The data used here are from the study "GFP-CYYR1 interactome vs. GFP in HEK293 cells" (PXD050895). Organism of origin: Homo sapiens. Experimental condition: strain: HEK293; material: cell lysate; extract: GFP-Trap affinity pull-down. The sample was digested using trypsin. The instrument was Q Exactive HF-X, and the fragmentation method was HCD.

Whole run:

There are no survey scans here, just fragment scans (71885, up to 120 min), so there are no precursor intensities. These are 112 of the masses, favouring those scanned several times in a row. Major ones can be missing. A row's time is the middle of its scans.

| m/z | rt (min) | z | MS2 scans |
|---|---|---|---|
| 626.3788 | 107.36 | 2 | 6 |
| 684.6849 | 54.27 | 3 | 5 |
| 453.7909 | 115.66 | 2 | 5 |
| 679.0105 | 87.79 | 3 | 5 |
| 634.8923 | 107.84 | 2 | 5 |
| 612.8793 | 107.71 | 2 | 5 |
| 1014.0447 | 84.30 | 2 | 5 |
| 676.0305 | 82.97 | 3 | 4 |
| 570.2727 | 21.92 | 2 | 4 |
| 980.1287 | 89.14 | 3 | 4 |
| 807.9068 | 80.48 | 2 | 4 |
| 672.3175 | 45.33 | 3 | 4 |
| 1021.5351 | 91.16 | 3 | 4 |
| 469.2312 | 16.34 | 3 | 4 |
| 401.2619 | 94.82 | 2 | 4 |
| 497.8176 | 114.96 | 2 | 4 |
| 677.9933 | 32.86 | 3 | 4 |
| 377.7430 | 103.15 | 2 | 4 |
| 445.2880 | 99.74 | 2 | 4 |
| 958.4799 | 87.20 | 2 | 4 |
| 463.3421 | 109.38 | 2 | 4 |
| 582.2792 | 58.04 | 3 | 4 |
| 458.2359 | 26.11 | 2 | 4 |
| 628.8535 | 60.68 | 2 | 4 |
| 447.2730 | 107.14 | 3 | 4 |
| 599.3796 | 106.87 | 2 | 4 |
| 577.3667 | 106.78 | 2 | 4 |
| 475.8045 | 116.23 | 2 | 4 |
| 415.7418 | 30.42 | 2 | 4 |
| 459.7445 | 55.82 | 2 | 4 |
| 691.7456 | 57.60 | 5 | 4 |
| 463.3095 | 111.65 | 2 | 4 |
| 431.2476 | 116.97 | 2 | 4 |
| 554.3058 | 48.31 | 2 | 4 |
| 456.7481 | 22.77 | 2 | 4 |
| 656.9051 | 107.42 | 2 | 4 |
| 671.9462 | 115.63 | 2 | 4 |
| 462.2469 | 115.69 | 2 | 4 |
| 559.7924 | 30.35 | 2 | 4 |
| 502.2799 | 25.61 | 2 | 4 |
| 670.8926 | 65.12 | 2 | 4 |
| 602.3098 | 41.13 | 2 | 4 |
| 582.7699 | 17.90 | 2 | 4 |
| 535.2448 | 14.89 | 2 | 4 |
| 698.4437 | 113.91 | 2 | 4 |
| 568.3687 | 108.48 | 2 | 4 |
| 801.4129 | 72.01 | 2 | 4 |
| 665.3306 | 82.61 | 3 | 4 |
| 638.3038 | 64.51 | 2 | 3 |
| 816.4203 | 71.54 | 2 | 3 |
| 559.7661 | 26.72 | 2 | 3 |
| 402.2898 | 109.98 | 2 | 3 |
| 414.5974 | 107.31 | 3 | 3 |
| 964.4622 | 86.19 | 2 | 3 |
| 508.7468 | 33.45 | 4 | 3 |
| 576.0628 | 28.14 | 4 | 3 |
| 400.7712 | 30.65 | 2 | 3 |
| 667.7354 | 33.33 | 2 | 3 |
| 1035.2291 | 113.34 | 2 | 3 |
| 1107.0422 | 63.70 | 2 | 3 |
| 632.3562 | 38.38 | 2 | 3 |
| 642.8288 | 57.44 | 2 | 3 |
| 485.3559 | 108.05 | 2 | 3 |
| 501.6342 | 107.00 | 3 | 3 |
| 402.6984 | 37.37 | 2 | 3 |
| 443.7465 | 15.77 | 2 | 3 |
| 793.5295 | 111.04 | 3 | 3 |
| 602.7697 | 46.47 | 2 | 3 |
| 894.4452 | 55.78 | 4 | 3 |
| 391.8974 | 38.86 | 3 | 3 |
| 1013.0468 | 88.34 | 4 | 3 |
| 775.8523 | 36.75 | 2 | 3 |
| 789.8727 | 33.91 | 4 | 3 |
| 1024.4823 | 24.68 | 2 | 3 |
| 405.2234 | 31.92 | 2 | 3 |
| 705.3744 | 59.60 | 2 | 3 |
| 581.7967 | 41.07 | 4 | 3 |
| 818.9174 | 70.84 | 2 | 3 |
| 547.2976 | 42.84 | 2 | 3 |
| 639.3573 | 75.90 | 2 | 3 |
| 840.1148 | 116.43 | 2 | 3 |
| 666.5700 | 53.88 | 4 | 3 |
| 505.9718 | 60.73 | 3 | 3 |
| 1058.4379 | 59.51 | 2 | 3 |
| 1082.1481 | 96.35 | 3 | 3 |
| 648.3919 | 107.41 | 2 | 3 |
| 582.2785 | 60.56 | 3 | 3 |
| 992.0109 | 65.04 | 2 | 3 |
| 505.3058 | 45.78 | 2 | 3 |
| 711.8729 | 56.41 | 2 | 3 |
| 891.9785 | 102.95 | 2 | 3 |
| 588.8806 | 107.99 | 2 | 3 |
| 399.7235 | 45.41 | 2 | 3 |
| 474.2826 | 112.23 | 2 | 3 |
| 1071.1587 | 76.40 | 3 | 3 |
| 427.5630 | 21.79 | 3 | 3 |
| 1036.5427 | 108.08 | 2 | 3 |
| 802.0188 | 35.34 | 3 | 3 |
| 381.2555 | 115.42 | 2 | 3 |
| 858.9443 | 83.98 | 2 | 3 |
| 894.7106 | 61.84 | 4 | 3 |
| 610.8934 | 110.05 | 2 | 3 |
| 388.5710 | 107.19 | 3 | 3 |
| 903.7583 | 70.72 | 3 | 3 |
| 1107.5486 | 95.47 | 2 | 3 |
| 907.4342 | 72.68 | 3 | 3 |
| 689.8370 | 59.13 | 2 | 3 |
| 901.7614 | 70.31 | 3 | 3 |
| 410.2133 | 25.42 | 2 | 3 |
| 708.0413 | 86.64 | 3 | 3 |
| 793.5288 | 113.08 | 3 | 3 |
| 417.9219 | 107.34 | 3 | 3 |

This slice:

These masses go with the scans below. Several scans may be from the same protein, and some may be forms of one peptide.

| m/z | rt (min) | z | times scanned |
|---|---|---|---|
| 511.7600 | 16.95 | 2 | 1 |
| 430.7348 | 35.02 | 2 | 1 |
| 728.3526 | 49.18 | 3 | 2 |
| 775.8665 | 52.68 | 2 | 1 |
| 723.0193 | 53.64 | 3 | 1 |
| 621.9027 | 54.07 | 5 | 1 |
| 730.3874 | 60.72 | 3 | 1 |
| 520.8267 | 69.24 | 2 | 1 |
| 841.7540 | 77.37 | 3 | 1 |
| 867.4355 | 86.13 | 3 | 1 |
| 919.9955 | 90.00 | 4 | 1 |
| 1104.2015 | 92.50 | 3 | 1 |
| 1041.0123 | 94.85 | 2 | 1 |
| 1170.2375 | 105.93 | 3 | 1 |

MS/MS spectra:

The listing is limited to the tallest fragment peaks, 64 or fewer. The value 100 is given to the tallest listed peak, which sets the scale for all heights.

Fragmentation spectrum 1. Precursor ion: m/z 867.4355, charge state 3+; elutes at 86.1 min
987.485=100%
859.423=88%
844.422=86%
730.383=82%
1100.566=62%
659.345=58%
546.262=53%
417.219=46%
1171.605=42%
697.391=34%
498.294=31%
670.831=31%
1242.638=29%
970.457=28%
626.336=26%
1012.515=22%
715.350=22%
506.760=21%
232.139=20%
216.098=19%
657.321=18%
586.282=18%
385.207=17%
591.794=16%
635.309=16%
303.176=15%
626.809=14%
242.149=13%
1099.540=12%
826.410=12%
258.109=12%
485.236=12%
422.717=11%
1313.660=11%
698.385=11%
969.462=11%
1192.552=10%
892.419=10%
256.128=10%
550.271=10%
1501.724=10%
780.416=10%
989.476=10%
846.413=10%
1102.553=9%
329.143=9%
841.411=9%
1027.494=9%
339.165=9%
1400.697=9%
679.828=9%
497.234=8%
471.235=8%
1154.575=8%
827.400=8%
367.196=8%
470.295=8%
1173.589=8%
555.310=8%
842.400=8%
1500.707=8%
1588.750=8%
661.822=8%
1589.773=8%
Possible peptides:
1. PSSLLGAAM(ox)PASTSAAALQEALENAGR [99%]
Assignments: y2 (232.139), LQ internal (242.149), PAS internal (256.128), QE internal (258.109), y3 (303.176), QEA internal (329.143), b4-H2O (367.196), b4 (385.207), y4 (417.219), a5 (470.295), y9-H2O^2 (485.236), b5 (498.294), y5 (546.262), b6 (555.310), y6 (659.345), b8 (697.391), y7 (730.383), b9-H2O (826.410), y8-H2O (841.411), y8-NH3 (842.400), b9 (844.422), y8 (859.423), y9-H2O (969.462), y9-NH3 (970.457), y9 (987.485), b11 (1012.515), b12 (1099.540), y10 (1100.566), y11-NH3 (1154.575), y11 (1171.605), y12 (1242.638), y14 (1400.697)

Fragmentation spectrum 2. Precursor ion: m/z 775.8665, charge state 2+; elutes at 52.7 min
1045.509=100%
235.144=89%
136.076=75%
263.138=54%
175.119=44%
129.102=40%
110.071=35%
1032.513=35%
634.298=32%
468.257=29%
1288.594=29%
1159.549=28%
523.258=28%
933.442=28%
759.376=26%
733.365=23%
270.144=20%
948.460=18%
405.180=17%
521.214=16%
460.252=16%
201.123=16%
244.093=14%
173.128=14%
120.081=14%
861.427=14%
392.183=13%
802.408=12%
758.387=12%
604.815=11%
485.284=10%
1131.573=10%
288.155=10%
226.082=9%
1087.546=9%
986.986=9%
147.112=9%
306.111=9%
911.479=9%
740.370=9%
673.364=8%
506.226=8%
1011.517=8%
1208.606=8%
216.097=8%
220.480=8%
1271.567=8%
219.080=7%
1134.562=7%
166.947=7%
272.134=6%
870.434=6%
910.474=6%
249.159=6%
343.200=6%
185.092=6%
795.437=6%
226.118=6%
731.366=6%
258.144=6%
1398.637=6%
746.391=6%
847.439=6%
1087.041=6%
Possible peptides:
1. YVENPSQVLNCER [99%]
Assignments: imm(Y) (136.076), y1 (175.119), PS internal (185.092), SQ internal (216.097), EN-H2O internal (226.082), a2 (235.144), EN internal (244.093), b2 (263.138), b3 (392.183), b4 (506.226), y4 (521.214), y9^2 (523.258), y5 (634.298), y6 (733.365), y7 (861.427), y8 (948.460), y9 (1045.509), y10 (1159.549), y11-NH3 (1271.567), y11 (1288.594)
Probable co-eluting peptide: ISSMVVMENVGQQK [z=2] - y1 (147.112), b2 (201.123), b3 (288.155), y4 (460.252), y6 (673.364), y7 (802.408), y8 (933.442), y9 (1032.513)

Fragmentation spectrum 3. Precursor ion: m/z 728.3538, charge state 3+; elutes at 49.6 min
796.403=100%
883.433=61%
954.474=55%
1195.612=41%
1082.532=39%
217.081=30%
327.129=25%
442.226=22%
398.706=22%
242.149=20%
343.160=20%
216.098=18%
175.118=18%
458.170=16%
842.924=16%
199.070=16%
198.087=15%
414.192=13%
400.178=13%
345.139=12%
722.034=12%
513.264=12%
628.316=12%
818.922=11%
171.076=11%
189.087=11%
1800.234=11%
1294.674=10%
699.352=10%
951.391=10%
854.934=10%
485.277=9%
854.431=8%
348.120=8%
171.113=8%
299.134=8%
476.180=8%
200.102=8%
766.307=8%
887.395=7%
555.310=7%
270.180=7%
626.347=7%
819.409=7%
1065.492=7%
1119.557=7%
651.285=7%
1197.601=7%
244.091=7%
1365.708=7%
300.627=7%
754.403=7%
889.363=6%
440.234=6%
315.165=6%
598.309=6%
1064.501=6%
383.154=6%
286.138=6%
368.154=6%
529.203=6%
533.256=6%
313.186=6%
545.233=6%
Possible peptides:
1. SEKGVIQVYDLGQDGQGM(ox)SR [90%]
Assignments: y1 (175.118), a2 (189.087), b2-H2O (199.070), b2 (217.081), y6 (651.285), y7 (766.307), y9-CH4SO (887.395), y9 (951.391), b10 (1119.557)

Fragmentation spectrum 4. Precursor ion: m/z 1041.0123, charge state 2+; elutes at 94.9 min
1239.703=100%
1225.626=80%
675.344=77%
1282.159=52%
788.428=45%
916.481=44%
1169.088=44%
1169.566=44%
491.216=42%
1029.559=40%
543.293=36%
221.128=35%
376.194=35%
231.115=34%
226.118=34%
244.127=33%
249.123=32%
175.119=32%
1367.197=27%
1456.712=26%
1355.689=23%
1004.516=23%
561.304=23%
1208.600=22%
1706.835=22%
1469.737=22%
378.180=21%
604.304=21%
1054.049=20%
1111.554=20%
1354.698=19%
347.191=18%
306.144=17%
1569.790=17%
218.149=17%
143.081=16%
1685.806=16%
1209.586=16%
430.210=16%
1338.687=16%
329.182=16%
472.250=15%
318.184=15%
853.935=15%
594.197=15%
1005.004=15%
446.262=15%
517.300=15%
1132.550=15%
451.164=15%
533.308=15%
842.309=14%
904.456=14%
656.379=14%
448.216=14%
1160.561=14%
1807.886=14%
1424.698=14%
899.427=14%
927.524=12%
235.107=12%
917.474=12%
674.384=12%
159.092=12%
Possible peptides:
1. FTFSEDDPILQIAIDNSR [99%]
Assignments: y1 (175.119), a2 (221.128), b2-H2O (231.115), b2 (249.123), y3 (376.194), b3-H2O (378.180), y4 (491.216), y5 (604.304), y6 (675.344), y7 (788.428), b7 (842.309), y8 (916.481), y9 (1029.559), y11 (1239.703), y13 (1469.737), y15 (1685.806)

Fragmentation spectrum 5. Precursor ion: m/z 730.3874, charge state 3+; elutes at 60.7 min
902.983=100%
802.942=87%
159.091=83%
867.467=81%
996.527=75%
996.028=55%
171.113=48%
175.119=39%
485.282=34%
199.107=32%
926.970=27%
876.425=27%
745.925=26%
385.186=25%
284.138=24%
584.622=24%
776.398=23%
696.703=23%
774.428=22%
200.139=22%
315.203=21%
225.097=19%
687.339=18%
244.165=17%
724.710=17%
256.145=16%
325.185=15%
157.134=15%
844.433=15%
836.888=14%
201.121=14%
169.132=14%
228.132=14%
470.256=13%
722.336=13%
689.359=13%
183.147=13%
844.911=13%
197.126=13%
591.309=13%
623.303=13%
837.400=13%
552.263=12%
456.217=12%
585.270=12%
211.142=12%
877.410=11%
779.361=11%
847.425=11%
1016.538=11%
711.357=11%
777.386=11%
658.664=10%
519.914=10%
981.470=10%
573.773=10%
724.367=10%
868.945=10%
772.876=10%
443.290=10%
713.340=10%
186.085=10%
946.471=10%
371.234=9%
Possible peptides:
1. TPWAEGGPLVLEAQNPRPTR [90%]
Assignments: imm(W) (159.091), a2 (171.113), y1 (175.119), PL-CO internal (183.147), b2 (199.107), PL internal (211.142), PW-CO internal (256.145), PW internal (284.138), GGPL internal (325.185), b3 (385.186), b4 (456.217), y8^2 (470.256), b5 (585.270), y19^3 (696.703), parent-NH3^3 (724.710), y13^2 (745.925), y14^2 (774.428), y15^2 (802.942), y16^2 (867.467), y17^2 (902.983), y18^2 (996.028), y18^2 iso1 (996.527)

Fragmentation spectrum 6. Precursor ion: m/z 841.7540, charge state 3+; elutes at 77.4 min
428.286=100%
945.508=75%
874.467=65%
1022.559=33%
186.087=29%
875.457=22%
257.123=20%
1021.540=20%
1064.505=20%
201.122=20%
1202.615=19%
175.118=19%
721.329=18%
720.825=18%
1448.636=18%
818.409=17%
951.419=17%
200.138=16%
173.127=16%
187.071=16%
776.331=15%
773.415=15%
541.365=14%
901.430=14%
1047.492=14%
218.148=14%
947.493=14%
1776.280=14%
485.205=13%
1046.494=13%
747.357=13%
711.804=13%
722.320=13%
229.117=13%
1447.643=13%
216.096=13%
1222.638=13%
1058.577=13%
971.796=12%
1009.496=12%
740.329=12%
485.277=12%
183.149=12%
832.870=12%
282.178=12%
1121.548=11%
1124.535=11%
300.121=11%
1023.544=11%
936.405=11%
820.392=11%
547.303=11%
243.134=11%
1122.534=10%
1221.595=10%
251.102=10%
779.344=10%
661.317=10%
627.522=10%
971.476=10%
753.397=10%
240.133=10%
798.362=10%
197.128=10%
Possible peptides:
1. GQAGGGGPGTGPGLGEAGSLATCELPLAK [99%]
Assignments: b2 (186.087), GE internal (187.071), y2-H2O (200.138), y2-NH3 (201.122), GTG internal (216.096), y2 (218.148), EL internal (243.134), b3 (257.123), PLA internal (282.178), y4 (428.286), b7 (485.205), y5 (541.365), b10-H2O (722.320), b10 (740.329), y7 (773.415), b11-H2O (779.344), y8 (874.467), y9 (945.508), b13 (951.419), y21^2 (971.476), b14-H2O (1046.494), b14-NH3 (1047.492), y10 (1058.577), b14 (1064.505), b15 (1121.548), y12 (1202.615), b19-H2O (1447.643), b19-NH3 (1448.636)

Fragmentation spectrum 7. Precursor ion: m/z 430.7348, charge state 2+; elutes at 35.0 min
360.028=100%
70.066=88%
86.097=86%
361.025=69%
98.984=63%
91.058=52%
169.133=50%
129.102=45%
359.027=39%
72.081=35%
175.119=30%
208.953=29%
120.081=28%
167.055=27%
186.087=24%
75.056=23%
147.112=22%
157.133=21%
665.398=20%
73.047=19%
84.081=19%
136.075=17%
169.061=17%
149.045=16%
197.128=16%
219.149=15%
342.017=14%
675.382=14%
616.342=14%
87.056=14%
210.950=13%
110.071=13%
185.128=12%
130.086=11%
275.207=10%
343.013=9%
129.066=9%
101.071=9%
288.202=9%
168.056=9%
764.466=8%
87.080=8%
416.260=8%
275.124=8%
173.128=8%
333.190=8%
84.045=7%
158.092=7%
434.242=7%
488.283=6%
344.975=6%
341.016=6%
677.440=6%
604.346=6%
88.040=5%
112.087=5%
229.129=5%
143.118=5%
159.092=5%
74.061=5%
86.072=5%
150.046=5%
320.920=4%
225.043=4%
Possible peptides:
1. GQAGLTWK [99%]
Assignments: imm(T) (74.061), imm(Q-NH3) (84.045), imm(K-NH3) (84.081), imm(L/I) (86.097), imm(Q) (101.071), y1-H2O (129.102), y1-NH3 (130.086), y1 (147.112), a2 (158.092), imm(W) (159.092), b2-NH3 (169.061), b2 (186.087), a3 (229.129), y2 (333.190), y3 (434.242), y5 (604.346), y6 (675.382)

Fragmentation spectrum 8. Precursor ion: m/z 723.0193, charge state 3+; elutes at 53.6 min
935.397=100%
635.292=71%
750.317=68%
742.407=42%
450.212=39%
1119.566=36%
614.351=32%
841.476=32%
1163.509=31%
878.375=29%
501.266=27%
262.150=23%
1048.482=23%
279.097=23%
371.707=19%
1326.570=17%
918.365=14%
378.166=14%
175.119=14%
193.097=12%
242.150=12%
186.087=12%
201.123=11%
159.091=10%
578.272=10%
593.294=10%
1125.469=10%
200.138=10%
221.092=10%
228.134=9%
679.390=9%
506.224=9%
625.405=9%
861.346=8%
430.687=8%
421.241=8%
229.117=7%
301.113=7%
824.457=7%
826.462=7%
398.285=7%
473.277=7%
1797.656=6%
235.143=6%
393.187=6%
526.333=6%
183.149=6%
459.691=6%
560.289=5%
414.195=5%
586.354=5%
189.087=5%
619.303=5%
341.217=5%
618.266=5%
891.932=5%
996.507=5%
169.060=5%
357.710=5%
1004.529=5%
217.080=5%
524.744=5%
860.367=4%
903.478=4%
Compared with scan 3, this peptide measures about 16.00 Da lighter. The peaks in common include scan 3's b2, b10 and y1. Shifted by that mass: scan 3's y6 to 635.292, y7 to 750.317, y9 to 935.397.
Possible peptides:
1. SEKGVIQVYDLGQDGQGMSR [99%]
Assignments: y1 (175.119), GQ internal (186.087), a2 (189.087), QV-CO internal (200.138), DL-CO internal (201.123), b2 (217.080), QV internal (228.134), DL internal (229.117), IQ internal (242.150), y2 (262.150), YD internal (279.097), GQD internal (301.113), VIQ internal (341.217), b7^2 (371.707), VYD internal (378.166), y3 (393.187), DLGQ internal (414.195), b8^2 (421.241), y8-H2O^2 (430.687), y4 (450.212), y9-NH3^2 (459.691), b5 (501.266), QVYD internal (506.224), y10^2 (524.744), b10^2 (560.289), y5 (578.272), a6 (586.354), b6 (614.351), y6-NH3 (618.266), y6 (635.292), b7 (742.407), y7 (750.317), b8-NH3 (824.457), b8 (841.476), y8-H2O (860.367), y8-NH3 (861.346), y8 (878.375), y9-NH3 (918.365), y9 (935.397), y10 (1048.482), b10 (1119.566), y11 (1163.509), y12 (1326.570)

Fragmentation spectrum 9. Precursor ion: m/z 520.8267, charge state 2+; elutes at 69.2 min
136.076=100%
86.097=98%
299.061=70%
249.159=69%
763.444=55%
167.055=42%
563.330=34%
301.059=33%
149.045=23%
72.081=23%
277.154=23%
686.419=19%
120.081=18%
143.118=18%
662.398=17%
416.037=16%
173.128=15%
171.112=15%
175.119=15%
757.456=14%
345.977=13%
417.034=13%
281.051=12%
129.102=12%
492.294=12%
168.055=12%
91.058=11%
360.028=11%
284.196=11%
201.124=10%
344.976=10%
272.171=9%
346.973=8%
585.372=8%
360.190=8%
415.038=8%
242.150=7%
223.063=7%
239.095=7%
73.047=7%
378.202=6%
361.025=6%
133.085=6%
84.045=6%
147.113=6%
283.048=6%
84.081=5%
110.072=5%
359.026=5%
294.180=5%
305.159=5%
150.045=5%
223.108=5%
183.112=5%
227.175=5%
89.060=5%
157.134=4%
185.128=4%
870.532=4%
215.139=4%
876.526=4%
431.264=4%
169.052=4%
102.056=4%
Possible peptides:
1. GLLATSLLPR [99%]
Assignments: imm(L/I) (86.097), a2 (143.118), b2 (171.112), y1 (175.119), y2 (272.171), b3 (284.196), y5 (585.372), y6 (686.419), y7 (757.456), y8 (870.532)
Probable co-eluting peptide: YLTVAAVFR [z=2] - b2 (277.154), b3 (378.202), y4 (492.294), y5 (563.330), y6 (662.398), y7 (763.444), y8 (876.526)

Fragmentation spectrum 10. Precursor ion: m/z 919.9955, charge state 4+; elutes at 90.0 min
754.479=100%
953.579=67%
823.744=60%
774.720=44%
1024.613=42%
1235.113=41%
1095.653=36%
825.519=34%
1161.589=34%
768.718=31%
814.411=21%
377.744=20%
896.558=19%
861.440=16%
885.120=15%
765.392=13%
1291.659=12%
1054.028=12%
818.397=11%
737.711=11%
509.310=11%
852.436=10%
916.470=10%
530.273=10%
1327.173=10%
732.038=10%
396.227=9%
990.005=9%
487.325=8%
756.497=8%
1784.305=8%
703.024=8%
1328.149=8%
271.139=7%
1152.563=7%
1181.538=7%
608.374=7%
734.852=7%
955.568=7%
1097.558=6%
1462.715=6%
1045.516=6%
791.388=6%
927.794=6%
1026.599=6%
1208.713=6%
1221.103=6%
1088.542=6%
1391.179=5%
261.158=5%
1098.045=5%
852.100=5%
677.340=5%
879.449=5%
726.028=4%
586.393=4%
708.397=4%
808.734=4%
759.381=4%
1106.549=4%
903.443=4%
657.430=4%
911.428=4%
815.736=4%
Possible peptides:
1. (ac)-MLSRPKPGESEVDLLHFQSQFLAAGAAPAVQLVK [99%]
Assignments: FL internal (261.158), AAGA internal (271.139), y7^2 (377.744), y4 (487.325), PAVQL internal (509.310), b4 (530.273), y5 (586.393), PAVQLV internal (608.374), y6 (657.430), b12^2 (677.340), b18^3 (703.024), b19^3 (732.038), b13^2 (734.852), y7 (754.479), b20^3 (774.720), b14^2 (791.388), b21^3 (823.744), y8 (825.519), b22^3 (861.440), b23^3 (885.120), y9 (896.558), b16^2 (916.470), b25^3 (927.794), y10 (953.579), b17^2 (990.005), y11 (1024.613), b18-NH3^2 (1045.516), b18^2 (1054.028), b19-H2O^2 (1088.542), y12 (1095.653), b19^2 (1097.558), b20-H2O^2 (1152.563), b20^2 (1161.589), y13 (1208.713), b21^2 (1235.113), b22^2 (1291.659), b23^2 (1327.173), b25^2 (1391.179)

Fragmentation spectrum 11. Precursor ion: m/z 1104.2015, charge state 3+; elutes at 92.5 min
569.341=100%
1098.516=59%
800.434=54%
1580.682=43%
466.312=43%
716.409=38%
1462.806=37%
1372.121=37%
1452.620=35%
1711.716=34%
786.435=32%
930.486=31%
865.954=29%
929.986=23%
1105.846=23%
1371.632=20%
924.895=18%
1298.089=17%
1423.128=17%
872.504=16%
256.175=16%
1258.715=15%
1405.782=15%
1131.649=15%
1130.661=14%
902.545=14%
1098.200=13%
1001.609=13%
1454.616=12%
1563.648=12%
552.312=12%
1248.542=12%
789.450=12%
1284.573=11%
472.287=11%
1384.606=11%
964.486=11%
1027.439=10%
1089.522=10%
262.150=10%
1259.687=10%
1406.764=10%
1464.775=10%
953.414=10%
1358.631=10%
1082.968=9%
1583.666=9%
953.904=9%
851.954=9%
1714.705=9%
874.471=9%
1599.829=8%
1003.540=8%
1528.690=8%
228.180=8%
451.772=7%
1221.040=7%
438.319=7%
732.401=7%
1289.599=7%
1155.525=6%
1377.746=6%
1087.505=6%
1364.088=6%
Possible peptides: no peptide assigned

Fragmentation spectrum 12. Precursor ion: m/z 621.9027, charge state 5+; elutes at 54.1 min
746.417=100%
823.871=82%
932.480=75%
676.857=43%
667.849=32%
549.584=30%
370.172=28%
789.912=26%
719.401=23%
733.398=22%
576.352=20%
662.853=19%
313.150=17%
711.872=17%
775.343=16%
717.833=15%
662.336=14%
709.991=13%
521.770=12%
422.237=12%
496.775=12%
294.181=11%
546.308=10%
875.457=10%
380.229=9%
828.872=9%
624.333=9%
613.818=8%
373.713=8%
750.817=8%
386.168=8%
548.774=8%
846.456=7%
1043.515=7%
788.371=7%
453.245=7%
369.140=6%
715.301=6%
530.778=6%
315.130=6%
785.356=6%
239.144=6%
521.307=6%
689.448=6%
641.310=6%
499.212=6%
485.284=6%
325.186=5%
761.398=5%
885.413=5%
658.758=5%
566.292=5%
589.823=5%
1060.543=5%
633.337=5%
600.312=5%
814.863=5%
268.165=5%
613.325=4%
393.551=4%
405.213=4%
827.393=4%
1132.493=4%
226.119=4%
Possible peptides:
1. KPGPPVLSSDPNM(ox)LSNEEAGHHFEQMLK [90%]
Assignments: b5^2 (239.144), b4 (380.229), b6 (576.352), b7 (689.448), y18^3 (709.991), y13^2 (785.356), y14^2 (828.872), b9-NH3 (846.456), y15^2 (885.413), y7 (932.480)

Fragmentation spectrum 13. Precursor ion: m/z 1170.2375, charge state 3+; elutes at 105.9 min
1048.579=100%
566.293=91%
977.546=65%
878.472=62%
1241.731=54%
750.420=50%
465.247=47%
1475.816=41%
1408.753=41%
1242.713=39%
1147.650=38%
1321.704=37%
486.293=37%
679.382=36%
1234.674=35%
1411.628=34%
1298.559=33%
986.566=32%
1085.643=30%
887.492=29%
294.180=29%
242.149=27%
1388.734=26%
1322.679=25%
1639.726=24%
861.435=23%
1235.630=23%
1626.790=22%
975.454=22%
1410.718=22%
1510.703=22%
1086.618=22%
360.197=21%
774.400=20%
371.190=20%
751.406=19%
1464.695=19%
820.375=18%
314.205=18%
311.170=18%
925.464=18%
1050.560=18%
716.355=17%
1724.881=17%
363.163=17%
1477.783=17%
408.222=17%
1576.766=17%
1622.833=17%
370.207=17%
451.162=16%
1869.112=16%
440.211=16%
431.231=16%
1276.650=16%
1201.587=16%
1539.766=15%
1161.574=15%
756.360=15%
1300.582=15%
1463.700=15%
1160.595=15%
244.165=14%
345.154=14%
Possible peptides:
1. FTNLCLDAVCGYLVELQSMSSSVAVQAITGNFK [99%]
Assignments: LQ internal (242.149), y2 (294.180), b3-H2O (345.154), b3 (363.163), AVQA internal (370.207), ELQ internal (371.190), y3 (408.222), y8-NH3^2 (431.231), y4 (465.247), y5 (566.293), y6 (679.382), y7 (750.420), y8-NH3 (861.435), y8 (878.472), y18-H2O^2 (925.464), y9 (977.546), y10 (1048.579), y11 (1147.650), y12 (1234.674), b12 (1300.582), y13 (1321.704), y14 (1408.753), y15 (1539.766), y16 (1626.790)

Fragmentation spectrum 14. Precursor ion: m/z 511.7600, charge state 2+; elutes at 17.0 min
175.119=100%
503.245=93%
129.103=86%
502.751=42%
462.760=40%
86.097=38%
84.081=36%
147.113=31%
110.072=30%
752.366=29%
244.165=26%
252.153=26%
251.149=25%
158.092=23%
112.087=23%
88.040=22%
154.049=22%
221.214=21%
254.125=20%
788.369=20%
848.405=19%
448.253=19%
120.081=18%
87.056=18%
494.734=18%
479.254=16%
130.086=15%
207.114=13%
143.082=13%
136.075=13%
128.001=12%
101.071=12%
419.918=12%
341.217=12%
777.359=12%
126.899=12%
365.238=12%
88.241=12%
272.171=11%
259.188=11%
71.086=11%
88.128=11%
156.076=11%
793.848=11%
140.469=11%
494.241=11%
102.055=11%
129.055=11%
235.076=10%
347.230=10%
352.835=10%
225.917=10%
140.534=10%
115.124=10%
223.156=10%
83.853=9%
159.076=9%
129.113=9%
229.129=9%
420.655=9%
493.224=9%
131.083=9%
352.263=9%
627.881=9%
Possible peptides:
1. NRSFSNAAR [90%]
Assignments: a1 (87.056), imm(R-NH3) (112.087), imm(F) (120.081), imm(R) (129.113), y1-NH3 (158.092), y1 (175.119), y2-NH3 (229.129), b2-NH3 (254.125), parent-H2O^2 (502.751), parent-NH3^2 (503.245), y7 (752.366), b7 (777.359), b8 (848.405)

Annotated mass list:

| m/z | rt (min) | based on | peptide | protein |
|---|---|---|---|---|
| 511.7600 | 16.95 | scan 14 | NRSFSNAAR | NUP155 |
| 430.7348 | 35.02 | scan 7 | GQAGLTWK | MRNIP |
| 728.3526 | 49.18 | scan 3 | SEKGVIQVYDLGQDGQGM(ox)SR | NUP155 |
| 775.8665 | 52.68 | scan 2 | YVENPSQVLNCER | NUP155 |
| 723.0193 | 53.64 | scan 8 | SEKGVIQVYDLGQDGQGMSR | NUP155 |
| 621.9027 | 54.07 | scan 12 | KPGPPVLSSDPNM(ox)LSNEEAGHHFEQMLK | NUP155 |
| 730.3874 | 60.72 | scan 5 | TPWAEGGPLVLEAQNPRPTR | MRNIP |
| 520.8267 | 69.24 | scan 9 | GLLATSLLPR | RPAP1 |
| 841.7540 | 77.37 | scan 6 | GQAGGGGPGTGPGLGEAGSLATCELPLAK | MSRB2 |
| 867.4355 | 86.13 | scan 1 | PSSLLGAAM(ox)PASTSAAALQEALENAGR | NUP155 |
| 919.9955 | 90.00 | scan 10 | (ac)-MLSRPKPGESEVDLLHFQSQFLAAGAAPAVQLVK | RPAP1 |
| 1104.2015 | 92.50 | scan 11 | no label | - |
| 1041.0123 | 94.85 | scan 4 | FTFSEDDPILQIAIDNSR | NUP155 |
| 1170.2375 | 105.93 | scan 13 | FTNLCLDAVCGYLVELQSMSSSVAVQAITGNFK | NUP155 |

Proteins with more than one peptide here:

- Scans 1, 2, 3, 4, 8, 12, 13 and 14: 7 peptides of Nuclear pore complex protein Nup155 (NUP155, O75694). These scans cover residues 2-28, 271-288, 295-314, 998-1025, 1088-1096, 1334-1346 and 1349-1381 of its 1391 residues.
- Scans 5 and 7: 2 peptides of MRN complex-interacting protein (MRNIP, Q6NTE8). These scans cover residues 180-187 and 309-328 of its 343 residues.
- Scans 9 and 10: 2 peptides of RNA polymerase II-associated protein 1 (RPAP1, Q9BWH6). These scans cover residues 1-34 and 538-547 of its 1393 residues.